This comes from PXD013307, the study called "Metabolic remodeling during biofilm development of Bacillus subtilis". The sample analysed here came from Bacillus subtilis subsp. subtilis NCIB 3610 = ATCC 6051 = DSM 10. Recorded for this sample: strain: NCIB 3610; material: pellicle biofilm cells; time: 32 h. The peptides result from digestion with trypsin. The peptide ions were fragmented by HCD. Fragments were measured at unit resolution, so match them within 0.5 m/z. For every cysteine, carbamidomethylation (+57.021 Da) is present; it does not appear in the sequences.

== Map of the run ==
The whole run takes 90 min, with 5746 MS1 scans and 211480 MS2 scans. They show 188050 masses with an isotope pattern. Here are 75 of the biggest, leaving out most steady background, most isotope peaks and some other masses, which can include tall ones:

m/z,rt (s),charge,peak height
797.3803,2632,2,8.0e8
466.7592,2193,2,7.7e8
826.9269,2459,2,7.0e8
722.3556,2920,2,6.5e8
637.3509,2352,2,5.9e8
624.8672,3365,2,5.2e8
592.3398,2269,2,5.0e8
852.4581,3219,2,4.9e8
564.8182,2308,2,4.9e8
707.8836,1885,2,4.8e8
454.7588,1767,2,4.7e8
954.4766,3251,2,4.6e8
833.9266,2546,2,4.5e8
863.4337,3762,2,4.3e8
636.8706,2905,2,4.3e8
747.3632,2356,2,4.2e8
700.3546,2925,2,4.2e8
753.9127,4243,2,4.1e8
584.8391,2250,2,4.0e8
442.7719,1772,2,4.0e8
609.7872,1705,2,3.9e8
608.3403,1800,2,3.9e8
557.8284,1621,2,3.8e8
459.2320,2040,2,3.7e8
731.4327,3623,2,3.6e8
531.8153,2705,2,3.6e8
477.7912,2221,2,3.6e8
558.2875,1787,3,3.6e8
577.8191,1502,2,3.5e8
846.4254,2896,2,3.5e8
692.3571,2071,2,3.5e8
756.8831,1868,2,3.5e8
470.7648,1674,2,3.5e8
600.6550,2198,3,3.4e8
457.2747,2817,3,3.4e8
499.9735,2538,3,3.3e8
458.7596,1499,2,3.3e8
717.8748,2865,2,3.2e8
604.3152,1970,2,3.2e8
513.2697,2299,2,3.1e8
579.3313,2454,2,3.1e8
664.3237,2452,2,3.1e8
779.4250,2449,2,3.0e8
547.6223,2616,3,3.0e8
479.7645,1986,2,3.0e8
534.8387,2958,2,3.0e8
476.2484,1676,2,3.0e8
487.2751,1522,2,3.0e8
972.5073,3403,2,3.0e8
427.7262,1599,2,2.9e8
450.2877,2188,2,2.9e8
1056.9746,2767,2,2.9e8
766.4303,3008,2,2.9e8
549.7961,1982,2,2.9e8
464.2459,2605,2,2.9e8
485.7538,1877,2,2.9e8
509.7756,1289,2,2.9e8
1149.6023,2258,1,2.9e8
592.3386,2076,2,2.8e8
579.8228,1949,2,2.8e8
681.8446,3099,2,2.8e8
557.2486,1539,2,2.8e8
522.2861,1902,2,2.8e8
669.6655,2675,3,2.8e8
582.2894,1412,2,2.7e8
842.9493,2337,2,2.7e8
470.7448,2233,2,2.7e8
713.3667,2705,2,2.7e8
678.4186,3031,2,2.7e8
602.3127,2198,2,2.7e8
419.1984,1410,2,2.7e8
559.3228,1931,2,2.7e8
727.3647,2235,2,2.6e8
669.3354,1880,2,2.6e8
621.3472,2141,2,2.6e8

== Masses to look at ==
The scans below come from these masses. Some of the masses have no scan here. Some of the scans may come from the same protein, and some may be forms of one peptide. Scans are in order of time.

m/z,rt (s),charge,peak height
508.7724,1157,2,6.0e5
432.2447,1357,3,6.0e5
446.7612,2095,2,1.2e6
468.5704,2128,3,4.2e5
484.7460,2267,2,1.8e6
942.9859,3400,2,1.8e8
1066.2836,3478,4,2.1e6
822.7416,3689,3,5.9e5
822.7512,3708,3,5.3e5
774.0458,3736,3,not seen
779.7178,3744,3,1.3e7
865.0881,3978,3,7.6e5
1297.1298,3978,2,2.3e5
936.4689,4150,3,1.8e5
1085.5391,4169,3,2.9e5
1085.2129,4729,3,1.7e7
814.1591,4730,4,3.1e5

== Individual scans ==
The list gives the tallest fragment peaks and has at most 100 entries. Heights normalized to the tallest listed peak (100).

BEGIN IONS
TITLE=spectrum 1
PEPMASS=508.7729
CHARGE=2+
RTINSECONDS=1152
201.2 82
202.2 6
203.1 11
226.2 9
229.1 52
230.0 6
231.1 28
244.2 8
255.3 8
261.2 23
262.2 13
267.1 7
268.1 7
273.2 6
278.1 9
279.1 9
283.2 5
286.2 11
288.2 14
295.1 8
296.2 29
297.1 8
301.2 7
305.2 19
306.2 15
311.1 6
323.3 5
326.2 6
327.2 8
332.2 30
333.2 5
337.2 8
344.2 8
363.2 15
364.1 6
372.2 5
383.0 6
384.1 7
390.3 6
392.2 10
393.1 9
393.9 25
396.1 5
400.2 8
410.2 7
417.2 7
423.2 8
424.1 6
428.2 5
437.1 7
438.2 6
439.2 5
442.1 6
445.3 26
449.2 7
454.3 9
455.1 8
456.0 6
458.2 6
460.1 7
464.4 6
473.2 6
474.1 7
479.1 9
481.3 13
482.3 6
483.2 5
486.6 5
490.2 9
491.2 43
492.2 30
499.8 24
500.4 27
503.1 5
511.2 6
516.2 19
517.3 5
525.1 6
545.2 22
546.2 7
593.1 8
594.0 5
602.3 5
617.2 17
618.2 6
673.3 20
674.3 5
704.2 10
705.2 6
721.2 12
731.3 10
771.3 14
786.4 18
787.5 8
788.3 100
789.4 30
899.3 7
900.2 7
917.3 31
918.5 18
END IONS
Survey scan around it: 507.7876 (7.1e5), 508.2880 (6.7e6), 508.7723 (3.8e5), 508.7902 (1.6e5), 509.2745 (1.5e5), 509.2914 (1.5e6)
Fragment assignments: 261.2: y2 +NK, 332.2: y3 +A, 445.3: y4 +L, 516.2: y5 +A, 617.2: y6 +T, 731.3: y7 +N, 788.3: y8 +G, 917.3: y9 +E, 229.1: b2 +VE, 286.2: b3 +G, 400.2: b4 +N, 428.2: y4-NH3, 771.3: y8-NH3, 268.1: b3-H2O, 383.0: b4-NH3, 201.2: a2, 372.2: a4, 499.8: precursor-H2O++, 517.3: y5 isotope, 618.2: y6 isotope, 789.4: y8 isotope, 918.5: y9 isotope
Peptide: VEGNTALANK
Conf.: 99%

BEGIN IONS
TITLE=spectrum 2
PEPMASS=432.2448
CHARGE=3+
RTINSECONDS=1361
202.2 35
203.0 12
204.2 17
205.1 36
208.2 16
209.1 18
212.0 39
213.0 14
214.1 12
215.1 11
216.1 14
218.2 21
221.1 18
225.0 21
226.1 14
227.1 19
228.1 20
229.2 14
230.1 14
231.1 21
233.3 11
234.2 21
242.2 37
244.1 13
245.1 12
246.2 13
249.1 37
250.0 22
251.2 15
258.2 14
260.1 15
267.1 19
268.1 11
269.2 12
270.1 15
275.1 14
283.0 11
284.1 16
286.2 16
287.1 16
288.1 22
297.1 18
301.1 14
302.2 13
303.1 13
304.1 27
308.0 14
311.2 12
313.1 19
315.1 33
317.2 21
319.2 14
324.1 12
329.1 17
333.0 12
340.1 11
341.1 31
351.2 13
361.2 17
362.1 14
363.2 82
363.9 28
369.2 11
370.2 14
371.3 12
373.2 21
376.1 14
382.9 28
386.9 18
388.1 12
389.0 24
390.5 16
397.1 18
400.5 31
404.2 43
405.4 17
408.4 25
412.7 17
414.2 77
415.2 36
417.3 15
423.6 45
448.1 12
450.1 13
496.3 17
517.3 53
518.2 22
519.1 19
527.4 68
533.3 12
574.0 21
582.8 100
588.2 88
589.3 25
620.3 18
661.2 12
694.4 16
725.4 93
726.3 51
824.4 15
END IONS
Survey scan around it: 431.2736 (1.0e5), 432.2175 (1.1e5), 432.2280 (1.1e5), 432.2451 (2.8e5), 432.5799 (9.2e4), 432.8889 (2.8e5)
Fragment assignments: 404.2: y3 +QTR, 517.3: y4 +I, 588.2: y5 +A, 725.4: y6 +H, 363.2: y6++, 824.4: y7 +V, 412.7: y7++, 527.4: y10++ +GTA, 242.2: b2 +LQ, 518.2: y4 isotope, 589.3: y5 isotope, 726.3: y6 isotope
Peptide: LQGTAVHAIQTR
Conf.: 98%

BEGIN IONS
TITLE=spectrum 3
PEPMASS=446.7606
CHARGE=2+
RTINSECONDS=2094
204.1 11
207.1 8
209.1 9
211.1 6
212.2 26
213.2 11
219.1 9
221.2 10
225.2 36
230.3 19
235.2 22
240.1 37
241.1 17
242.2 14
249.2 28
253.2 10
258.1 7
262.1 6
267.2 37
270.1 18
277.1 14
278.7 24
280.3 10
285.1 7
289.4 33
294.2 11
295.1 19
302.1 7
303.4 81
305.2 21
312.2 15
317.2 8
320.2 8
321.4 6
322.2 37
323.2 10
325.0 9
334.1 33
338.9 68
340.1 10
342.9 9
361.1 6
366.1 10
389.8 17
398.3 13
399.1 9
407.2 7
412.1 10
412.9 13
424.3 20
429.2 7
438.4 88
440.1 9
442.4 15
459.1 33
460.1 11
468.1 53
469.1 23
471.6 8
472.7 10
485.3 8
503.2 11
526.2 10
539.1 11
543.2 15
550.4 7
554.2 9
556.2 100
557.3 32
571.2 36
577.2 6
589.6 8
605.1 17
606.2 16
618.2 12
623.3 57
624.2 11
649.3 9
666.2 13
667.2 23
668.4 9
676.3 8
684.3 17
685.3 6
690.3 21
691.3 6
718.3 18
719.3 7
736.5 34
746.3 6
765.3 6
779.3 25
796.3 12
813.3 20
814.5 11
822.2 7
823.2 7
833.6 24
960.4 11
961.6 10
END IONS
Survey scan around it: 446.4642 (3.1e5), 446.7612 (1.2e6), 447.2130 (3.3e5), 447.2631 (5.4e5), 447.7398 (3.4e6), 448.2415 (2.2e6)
Fragment assignments: 322.2: y2 +FR, 469.1: y3 +F, 526.2: y4 +G, 623.3: y5 +P, 312.2: y5++, 736.5: y6 +L, 270.1: b2 +RL, 571.2: b5 +PGF, 718.3: b6 +F, 407.2: b4-NH3, 554.2: b5-NH3, 624.2: y5 isotope
Peptide: RLPGFFR
Conf.: 90%

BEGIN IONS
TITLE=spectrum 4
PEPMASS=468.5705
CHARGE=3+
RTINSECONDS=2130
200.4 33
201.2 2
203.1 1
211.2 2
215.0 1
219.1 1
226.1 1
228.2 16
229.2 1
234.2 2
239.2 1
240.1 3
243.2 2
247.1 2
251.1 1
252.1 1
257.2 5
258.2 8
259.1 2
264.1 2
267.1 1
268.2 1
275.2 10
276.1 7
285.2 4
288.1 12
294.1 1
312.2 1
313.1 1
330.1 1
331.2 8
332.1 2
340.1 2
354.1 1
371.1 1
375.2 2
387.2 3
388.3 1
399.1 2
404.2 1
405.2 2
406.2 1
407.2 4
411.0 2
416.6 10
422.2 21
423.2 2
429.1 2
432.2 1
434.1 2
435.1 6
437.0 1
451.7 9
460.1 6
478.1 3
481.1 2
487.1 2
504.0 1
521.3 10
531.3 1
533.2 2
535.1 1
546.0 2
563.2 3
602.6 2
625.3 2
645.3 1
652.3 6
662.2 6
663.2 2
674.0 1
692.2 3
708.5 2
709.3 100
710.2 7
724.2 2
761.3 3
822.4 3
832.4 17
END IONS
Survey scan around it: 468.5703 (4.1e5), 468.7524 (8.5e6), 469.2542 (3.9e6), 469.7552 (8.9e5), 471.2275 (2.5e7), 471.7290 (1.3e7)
Fragment assignments: 234.2: y2 +SK, 331.2: y3 +P, 478.1: y4 +F, 258.2: b3 +EAG, 460.1: y4-H2O, 434.1: b5-H2O, 533.2: b6-H2O, 662.2: b7-H2O, 761.3: b8-H2O, 663.2: b7-H2O isotope
Peptide: EAGGHVEVFFPSK
Conf.: 90%

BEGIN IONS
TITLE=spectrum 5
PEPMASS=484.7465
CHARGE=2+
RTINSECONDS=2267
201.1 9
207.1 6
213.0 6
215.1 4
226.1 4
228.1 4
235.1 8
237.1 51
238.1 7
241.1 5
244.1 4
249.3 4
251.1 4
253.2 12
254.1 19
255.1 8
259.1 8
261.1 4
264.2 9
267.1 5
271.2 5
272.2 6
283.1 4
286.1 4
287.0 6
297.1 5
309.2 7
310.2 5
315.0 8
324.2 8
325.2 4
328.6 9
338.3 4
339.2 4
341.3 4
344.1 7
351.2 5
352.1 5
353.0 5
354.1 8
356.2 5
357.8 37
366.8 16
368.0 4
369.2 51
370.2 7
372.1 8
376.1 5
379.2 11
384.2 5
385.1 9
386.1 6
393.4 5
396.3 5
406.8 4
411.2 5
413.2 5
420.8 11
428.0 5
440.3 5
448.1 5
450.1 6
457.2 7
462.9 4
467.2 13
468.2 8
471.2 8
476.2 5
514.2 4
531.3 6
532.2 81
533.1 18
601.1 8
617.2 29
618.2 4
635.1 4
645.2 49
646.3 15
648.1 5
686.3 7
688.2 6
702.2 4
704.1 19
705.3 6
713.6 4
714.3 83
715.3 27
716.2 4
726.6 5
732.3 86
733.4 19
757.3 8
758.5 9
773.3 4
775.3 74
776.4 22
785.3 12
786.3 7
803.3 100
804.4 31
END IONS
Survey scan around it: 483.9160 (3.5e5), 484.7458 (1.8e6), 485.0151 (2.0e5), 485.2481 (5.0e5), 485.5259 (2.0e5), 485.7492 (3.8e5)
Fragment assignments: 324.2: y3 +SAF, 254.1: b2 +RP, 369.2: b3 +D, 532.2: b4 +Y, 645.2: b5 +I, 732.3: b6 +S, 366.8: b6++, 803.3: b7 +A, 351.2: b3-H2O, 352.1: b3-NH3, 514.2: b4-H2O, 714.3: b6-H2O, 785.3: b7-H2O, 226.1: a2, 237.1: y2 or b2-NH3, 370.2: b3 isotope, 533.1: b4 isotope, 646.3: b5 isotope, 733.4: b6 isotope, 804.4: b7 isotope
Peptide: RPDYISAF
Conf.: 98%

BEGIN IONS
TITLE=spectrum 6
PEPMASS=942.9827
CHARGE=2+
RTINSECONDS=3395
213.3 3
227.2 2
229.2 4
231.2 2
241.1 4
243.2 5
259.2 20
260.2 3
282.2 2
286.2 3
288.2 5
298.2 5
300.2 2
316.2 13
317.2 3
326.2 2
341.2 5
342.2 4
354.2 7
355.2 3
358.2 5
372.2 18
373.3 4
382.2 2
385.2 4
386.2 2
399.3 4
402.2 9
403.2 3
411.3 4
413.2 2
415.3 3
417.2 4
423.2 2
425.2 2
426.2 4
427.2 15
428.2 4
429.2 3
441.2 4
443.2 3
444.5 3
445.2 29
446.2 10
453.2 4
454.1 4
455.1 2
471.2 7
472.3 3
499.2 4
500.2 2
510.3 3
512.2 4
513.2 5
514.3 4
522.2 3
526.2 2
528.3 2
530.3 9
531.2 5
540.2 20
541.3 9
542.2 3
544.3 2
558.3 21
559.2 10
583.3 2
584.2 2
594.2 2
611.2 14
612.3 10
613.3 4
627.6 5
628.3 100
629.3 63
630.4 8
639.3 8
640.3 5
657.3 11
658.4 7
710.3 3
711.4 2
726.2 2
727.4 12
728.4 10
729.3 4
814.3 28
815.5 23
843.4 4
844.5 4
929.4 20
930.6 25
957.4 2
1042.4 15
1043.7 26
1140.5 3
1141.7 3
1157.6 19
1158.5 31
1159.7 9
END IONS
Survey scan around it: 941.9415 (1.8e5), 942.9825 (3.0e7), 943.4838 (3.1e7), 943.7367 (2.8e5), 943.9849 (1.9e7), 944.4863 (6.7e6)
Fragment assignments: 402.2: y3 +NIR, 531.2: y4 +E, 628.3: y5 +P, 727.4: y6 +V, 814.3: y7 +S, 929.4: y8 +D, 1042.4: y9 +L, 1157.6: y10 +D, 316.2: b3 +SVE, 445.2: b4 +E, 558.3: b5 +L, 657.3: b6 +V, 728.4: b7 +A, 843.4: b8 +D, 1158.5: b11 +LDS, 427.2: b4-H2O, 540.2: b5-H2O, 639.3: b6-H2O, 417.2: a4, 530.3: a5, 403.2: y3 isotope, 428.2: b4-H2O isotope, 446.2: b4 isotope, 541.3: b5-H2O isotope, 559.2: b5 isotope, 729.3: b7 isotope, 1159.7: b11 isotope
Peptide: SVEELVADLDSVPENIR
Conf.: 99%

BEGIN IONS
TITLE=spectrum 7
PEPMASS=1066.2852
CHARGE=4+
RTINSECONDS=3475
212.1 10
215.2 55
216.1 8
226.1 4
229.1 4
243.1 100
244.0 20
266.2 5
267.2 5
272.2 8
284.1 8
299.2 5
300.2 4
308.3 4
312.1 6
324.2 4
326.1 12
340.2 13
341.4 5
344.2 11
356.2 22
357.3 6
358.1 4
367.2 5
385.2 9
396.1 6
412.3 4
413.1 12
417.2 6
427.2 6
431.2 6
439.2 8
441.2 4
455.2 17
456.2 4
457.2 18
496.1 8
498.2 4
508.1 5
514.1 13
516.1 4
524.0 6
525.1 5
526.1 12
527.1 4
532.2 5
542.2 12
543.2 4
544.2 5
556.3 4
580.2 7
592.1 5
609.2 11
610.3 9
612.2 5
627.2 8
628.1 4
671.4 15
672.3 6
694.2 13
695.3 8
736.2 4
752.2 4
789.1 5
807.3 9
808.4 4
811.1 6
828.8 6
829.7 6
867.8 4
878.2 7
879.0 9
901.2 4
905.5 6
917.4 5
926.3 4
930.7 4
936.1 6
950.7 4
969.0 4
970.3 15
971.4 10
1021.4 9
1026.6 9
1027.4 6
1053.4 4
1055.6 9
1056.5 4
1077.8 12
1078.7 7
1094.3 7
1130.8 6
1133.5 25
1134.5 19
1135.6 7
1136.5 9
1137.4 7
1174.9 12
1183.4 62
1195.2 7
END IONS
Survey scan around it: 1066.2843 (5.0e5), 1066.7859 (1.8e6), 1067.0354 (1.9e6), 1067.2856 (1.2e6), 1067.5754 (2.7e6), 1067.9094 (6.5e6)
Fragment assignments: 417.2: y3 +QNR, 580.2: y4 +Y, 694.2: y5 +N, 807.3: y6 +L, 970.3: y7 +Y, 1133.5: y8 +Y, 671.4: y10++ +HA, 1077.8: y17++, 1136.5: y29+++, 243.1: b2 +LE, 356.2: b3 +I, 457.2: b4 +T, 544.2: b5 +S, 439.2: b4-H2O, 215.2: a2, 357.3: b3 isotope, 695.3: y5 isotope, 808.4: y6 isotope, 971.4: y7 isotope, 1134.5: y8 isotope
Peptide: LEITSTPNQDSPLSEGKTPILGLDVWEHAYYLNYQNR
Conf.: 99%

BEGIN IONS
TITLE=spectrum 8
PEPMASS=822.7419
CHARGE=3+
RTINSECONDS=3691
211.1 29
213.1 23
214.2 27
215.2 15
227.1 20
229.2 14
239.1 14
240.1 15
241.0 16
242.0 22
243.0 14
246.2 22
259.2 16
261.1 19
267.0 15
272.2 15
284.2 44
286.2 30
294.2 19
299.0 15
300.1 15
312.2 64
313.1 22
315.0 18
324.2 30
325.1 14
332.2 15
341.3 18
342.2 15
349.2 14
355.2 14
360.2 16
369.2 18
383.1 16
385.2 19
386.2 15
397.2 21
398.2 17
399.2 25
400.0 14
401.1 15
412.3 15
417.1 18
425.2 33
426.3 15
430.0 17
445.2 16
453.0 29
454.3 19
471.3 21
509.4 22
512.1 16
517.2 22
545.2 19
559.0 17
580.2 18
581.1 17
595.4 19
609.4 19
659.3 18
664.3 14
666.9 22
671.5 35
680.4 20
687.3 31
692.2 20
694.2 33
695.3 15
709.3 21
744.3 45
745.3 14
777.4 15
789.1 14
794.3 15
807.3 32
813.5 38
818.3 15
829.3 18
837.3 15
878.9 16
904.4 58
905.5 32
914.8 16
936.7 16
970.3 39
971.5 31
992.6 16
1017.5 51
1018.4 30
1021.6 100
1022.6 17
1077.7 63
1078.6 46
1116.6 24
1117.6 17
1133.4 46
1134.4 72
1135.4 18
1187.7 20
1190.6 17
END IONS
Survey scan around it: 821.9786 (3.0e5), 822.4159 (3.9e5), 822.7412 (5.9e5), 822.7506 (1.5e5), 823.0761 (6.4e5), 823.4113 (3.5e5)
Fragment assignments: no ion series assigned
Peptide: unassigned

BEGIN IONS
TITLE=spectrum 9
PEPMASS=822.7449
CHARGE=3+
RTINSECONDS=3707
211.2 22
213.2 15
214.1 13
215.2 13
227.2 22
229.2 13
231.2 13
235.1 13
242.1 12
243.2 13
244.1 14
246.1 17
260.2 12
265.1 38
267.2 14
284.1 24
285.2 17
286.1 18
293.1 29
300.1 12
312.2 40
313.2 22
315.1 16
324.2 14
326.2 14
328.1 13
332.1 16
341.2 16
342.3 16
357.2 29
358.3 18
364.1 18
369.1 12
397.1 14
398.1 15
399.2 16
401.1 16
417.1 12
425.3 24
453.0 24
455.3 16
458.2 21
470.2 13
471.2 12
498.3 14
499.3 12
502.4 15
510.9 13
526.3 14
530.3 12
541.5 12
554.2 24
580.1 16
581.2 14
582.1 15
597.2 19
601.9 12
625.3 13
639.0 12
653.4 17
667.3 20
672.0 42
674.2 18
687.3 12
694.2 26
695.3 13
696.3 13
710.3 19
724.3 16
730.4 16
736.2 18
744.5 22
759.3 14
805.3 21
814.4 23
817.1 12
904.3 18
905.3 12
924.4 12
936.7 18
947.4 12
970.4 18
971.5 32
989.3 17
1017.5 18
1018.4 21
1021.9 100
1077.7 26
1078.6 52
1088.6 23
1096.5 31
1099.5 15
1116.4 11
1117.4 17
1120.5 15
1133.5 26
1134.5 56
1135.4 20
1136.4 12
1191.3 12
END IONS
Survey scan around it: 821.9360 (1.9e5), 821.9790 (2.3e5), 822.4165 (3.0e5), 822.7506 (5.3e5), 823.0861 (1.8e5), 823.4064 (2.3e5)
Fragment assignments: 417.1: y3 +QNR, 580.1: y4 +Y, 971.5: y7 +YLN(+0.98), 1134.5: y8 +Y, 672.0: y10++ +HA, 936.7: y14++, 1021.9: y16++ +GL, 312.2: b3 +TPI, 425.3: b4 +L, 284.1: a3, 1135.4: y8 isotope
Peptide: TPILGLDVWEHAYYLN(+0.98)YQNR
Conf.: 55%
Competing matches: TPILGLDVWEHAYYLNYQN(+0.98)R (25%)
The doubt is over which residue is modified.

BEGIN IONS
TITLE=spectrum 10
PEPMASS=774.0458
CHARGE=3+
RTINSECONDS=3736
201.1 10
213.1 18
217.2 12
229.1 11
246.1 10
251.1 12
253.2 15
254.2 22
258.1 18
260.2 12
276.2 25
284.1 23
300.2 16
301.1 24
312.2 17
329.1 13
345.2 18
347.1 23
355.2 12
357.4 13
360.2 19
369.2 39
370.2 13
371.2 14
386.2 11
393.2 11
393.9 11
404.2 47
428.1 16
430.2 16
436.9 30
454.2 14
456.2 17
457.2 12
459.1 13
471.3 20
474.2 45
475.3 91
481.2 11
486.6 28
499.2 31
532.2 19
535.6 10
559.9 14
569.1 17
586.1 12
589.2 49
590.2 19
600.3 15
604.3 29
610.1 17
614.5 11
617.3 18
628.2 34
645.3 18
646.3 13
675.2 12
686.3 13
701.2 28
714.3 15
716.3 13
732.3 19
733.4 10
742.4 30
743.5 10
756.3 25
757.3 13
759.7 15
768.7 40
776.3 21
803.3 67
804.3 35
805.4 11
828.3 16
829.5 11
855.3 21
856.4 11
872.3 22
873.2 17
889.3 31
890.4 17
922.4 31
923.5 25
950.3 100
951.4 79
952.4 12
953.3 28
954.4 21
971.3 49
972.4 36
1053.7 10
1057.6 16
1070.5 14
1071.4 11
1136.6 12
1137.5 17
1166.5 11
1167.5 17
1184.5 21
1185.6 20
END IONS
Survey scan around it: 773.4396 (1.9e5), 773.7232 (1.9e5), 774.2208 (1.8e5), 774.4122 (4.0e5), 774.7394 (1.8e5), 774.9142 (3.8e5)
Against scan 5, the neutral mass is about 1351.64 Da heavier. The peaks in common include that scan's b3, b4, b5, b6 and b7.
Fragment assignments: 246.1: y2 +AR, 345.2: y3 +V, 474.2: y4 +E, 589.2: y5 +D, 872.3: y7 +N(-17.03)W, 971.3: y8 +V, 1070.5: y9 +V, 535.6: y9++, 1184.5: y10 +N, 369.2: b3 +RPD, 532.2: b4 +Y, 645.3: b5 +I, 732.3: b6 +S, 803.3: b7 +A, 950.3: b8 +F, 675.2: b11++ +WNV, 456.2: y4-H2O, 953.3: y8-H2O, 628.2: b5-NH3, 714.3: b6-H2O, 922.4: a8, 370.2: b3 isotope, 590.2: y5 isotope, 733.4: b6 isotope, 804.3: b7 isotope, 972.4: y8 isotope, 1071.4: y9 isotope, 1185.6: y10 isotope
Peptide: RPDYISAFWNVVN(-17.03)WDEVAR
Conf.: 70%

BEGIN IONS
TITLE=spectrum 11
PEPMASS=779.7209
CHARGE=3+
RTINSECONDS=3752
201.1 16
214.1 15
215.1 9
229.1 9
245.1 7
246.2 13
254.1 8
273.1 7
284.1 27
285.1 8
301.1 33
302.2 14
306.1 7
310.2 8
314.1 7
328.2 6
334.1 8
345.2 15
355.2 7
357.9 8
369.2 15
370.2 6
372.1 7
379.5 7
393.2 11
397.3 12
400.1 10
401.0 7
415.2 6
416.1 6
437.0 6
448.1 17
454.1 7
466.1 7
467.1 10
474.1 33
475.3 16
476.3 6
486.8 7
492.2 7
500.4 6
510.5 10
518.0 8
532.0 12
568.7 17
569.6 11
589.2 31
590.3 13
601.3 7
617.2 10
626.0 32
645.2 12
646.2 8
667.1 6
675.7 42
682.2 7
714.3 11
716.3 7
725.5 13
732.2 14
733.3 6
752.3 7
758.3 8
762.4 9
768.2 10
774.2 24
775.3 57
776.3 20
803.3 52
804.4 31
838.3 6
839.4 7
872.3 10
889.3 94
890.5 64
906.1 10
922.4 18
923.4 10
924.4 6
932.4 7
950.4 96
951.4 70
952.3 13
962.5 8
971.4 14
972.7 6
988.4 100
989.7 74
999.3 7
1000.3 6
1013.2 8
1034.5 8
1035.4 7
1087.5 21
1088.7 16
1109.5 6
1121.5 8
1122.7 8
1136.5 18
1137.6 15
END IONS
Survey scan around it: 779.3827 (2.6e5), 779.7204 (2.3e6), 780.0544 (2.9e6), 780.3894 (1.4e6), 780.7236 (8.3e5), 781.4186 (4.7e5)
Against scan 5, the neutral mass is about 1368.66 Da heavier. The peaks in common include scan 5's b2, b3, b4, b5 and b6.
Fragment assignments: 246.2: y2 +AR, 345.2: y3 +V, 474.1: y4 +E, 589.2: y5 +D, 775.3: y6 +W, 889.3: y7 +N, 988.4: y8 +V, 1087.5: y9 +V, 601.3: y10++ +N, 254.1: b2 +RP, 369.2: b3 +D, 532.0: b4 +Y, 645.2: b5 +I, 732.2: b6 +S, 950.4: b8 +AF, 1136.5: b9 +W, 568.7: b9++, 626.0: b10++ +N, 675.7: b11++ +V, 229.1: y2-NH3, 328.2: y3-NH3, 758.3: y6-NH3, 872.3: y7-NH3, 971.4: y8-NH3, 714.3: b6-H2O, 922.4: a8, 803.3: b7 or y13++, 590.3: y5 isotope, 733.3: b6 isotope, 776.3: y6 isotope, 951.4: b8 isotope, 1088.7: y9 isotope, 1137.6: b9 isotope
Peptide: RPDYISAFWNVVNWDEVAR
Conf.: 99%

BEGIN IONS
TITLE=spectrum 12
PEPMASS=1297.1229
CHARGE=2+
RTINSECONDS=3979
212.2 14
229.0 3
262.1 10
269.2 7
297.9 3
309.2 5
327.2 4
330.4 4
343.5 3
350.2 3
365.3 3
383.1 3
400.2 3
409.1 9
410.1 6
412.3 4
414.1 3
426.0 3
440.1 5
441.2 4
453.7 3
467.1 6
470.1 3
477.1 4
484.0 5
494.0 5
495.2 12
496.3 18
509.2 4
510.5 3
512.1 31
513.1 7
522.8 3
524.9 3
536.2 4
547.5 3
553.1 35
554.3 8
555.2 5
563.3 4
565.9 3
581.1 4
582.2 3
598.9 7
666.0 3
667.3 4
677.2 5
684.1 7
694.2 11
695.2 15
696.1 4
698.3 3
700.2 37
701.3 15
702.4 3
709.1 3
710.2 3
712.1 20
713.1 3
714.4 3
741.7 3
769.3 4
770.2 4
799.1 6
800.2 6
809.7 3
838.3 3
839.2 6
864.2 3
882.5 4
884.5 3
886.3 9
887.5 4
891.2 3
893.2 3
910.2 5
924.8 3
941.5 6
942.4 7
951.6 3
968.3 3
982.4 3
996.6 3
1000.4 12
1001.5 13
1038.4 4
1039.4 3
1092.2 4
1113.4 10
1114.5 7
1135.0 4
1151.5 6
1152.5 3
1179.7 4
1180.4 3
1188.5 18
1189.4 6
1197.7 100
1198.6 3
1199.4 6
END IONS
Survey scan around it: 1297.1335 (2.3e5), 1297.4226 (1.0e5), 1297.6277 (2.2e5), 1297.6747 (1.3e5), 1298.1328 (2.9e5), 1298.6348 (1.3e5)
Fragment assignments: 262.1: y2 +DK, 409.1: y3 +F, 496.3: y4 +S, 553.1: y5 +G, 700.2: y6 +F, 886.3: y8 +SV, 1000.4: y9 +N, 1113.4: y10 +I, 712.1: b8, 1038.4: b12, 1151.5: b13 +L, 509.2: b6-NH3, 694.2: b8-H2O, 695.2: b8-NH3, 554.3: y5 isotope, 696.1: b8-NH3 isotope, 701.3: y6 isotope, 713.1: b8 isotope, 887.5: y8 isotope, 1039.4: b12 isotope, 1114.5: y10 isotope, 1152.5: b13 isotope
Peptide: LSPNGGGEPTGALAEEINSVFGSFDK
Conf.: 99%

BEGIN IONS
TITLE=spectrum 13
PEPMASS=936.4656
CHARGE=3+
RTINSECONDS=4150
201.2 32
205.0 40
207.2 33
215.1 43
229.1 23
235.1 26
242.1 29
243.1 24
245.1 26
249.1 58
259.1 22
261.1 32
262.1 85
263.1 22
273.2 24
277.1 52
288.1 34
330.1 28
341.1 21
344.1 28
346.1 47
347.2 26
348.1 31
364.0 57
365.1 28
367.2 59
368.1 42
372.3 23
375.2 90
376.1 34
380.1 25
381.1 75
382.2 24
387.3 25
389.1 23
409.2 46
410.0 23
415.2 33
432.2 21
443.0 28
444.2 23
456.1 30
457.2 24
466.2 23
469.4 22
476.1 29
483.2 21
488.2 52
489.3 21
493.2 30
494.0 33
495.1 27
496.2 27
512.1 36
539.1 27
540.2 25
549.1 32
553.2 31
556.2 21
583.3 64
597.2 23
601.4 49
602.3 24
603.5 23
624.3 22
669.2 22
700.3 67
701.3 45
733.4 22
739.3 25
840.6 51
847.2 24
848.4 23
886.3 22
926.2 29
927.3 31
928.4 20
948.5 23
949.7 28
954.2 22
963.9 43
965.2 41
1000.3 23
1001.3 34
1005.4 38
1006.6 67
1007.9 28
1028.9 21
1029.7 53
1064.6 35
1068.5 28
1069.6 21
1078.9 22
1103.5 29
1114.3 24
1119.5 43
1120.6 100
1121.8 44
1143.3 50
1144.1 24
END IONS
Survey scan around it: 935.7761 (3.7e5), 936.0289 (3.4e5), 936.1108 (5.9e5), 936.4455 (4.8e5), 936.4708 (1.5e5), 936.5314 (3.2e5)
Compared with scan 12, the neutral mass is about 214.14 Da heavier. The peaks in common include scan 12's y2, y3, y5, y6, y8 and y9.
Fragment assignments: 262.1: y2 +DK, 409.2: y3 +F, 553.2: y5 +GS, 700.3: y6 +F, 886.3: y8 +SV, 1000.3: y9 +N, 215.1: b2 +TL, 415.2: b4 +LS, 245.1: y2-NH3
Peptide: TLLSPNGGGEPTGALAEEINSVFGSFDK
Conf.: 90%

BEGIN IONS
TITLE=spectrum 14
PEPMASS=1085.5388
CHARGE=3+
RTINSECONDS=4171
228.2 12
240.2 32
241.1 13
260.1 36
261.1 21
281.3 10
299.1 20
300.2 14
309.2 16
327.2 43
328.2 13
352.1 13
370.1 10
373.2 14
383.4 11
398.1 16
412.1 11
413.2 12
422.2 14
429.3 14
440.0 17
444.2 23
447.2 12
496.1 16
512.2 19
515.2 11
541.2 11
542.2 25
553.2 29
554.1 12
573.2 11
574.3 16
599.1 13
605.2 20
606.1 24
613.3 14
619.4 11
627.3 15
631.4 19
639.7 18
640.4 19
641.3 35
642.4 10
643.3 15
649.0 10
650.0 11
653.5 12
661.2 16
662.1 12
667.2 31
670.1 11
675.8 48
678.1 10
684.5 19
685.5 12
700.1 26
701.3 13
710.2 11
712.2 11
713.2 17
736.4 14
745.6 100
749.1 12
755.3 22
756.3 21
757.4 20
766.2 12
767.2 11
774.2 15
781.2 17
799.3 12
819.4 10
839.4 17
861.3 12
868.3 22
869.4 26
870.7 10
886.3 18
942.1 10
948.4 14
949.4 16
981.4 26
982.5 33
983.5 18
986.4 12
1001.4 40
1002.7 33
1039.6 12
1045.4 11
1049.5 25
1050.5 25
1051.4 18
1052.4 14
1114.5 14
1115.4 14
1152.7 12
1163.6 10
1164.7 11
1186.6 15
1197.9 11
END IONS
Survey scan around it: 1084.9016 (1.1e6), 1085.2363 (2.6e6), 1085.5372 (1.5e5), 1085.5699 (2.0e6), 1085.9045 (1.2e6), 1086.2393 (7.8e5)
Relative to scan 12, this peptide measures about 661.36 Da heavier. Recurring here: scan 12's y4, y5 and y8.
Fragment assignments: 496.1: y4, 553.2: y5 +G, 799.3: y7 +VF, 886.3: y8 +S, 1001.4: y9 +N(+0.98), 1114.5: y10 +I, 447.2: b3 +LFW, 661.2: b5 +TL, 861.3: b7 +LS, 1186.6: b11, 942.1: y18++ or b19++, 554.1: y5 isotope
Peptide: LFWTLLSPNGGGEPTGALAEEIN(+0.98)SVFGSFDK
Conf.: 90%

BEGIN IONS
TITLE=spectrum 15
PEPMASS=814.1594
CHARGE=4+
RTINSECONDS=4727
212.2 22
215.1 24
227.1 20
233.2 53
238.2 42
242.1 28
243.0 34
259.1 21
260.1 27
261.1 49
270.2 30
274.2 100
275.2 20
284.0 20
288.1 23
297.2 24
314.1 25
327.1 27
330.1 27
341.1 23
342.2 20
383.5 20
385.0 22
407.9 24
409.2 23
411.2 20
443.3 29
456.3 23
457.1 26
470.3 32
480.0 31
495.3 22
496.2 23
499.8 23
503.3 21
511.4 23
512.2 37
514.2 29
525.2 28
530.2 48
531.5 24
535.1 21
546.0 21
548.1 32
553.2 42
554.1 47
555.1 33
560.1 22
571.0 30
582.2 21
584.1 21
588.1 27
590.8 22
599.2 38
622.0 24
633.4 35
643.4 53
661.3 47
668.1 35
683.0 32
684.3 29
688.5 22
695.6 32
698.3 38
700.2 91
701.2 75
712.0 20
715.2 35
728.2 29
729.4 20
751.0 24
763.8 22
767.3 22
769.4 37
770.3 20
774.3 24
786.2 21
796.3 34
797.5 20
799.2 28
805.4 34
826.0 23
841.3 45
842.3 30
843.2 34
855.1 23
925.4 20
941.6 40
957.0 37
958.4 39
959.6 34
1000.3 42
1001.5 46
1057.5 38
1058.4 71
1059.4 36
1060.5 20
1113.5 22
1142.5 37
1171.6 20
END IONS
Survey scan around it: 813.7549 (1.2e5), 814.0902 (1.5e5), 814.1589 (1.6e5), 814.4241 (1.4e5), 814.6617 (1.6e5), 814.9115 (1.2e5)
Relative to scan 14, this peptide measures about 0.99 Da lighter. The peaks in common include scan 14's b5, y4, y5 and y7.
Fragment assignments: 409.2: y3 +FDK, 496.2: y4 +S, 553.2: y5 +G, 700.2: y6 +F, 799.2: y7 +V, 1000.3: y9 +NS, 1113.5: y10 +I, 941.6: y18++, 261.1: b2 +LF, 661.3: b5 +WTL, 774.3: b6 +L, 958.4: b8 +SP, 535.1: y5-H2O, 530.2: b4-H2O, 233.2: a2
Peptide: LFWTLLSPNGGGEPTGALAEEINSVFGSFDK
Conf.: 99%

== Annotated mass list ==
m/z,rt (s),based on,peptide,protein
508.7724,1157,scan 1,VEGNTALANK,sodA
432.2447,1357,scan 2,LQGTAVHAIQTR,clsA
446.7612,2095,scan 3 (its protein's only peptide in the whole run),RLPGFFR,murJ (rests on one peptide)
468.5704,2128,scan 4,EAGGHVEVFFPSK,clsA
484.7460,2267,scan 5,RPDYISAF,sodA
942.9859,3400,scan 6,SVEELVADLDSVPENIR,sodA
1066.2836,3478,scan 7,LEITSTPNQDSPLSEGKTPILGLDVWEHAYYLNYQNR,sodA
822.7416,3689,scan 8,unassigned,-
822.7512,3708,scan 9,TPILGLDVWEHAYYLN(+0.98)YQNR (uncertain),"sodA, if the peptide is right"
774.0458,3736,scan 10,RPDYISAFWNVVN(-17.03)WDEVAR (uncertain),"sodA, if the peptide is right"
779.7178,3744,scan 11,RPDYISAFWNVVNWDEVAR,sodA
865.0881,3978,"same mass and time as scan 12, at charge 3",LSPNGGGEPTGALAEEINSVFGSFDK,sodA
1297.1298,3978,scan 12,LSPNGGGEPTGALAEEINSVFGSFDK,sodA
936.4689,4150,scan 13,TLLSPNGGGEPTGALAEEINSVFGSFDK,sodA
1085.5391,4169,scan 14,LFWTLLSPNGGGEPTGALAEEIN(+0.98)SVFGSFDK,sodA
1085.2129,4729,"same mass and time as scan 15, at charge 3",LFWTLLSPNGGGEPTGALAEEINSVFGSFDK,sodA
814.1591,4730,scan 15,LFWTLLSPNGGGEPTGALAEEINSVFGSFDK,sodA

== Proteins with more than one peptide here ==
- Scans 1, 5, 6, 7, 11, 12, 13, 14 and 15: 8 peptides of Superoxide dismutase [Mn] (sodA, P54375). These scans cover residues 43-69, 84-114 and 141-196 of its 202 residues. Scans 9 and 10 may belong here too.
- Scans 2 and 4: 2 peptides of Major cardiolipin synthase ClsA (clsA, P71040). These scans cover residues 197-209 and 261-272 of its 482 residues.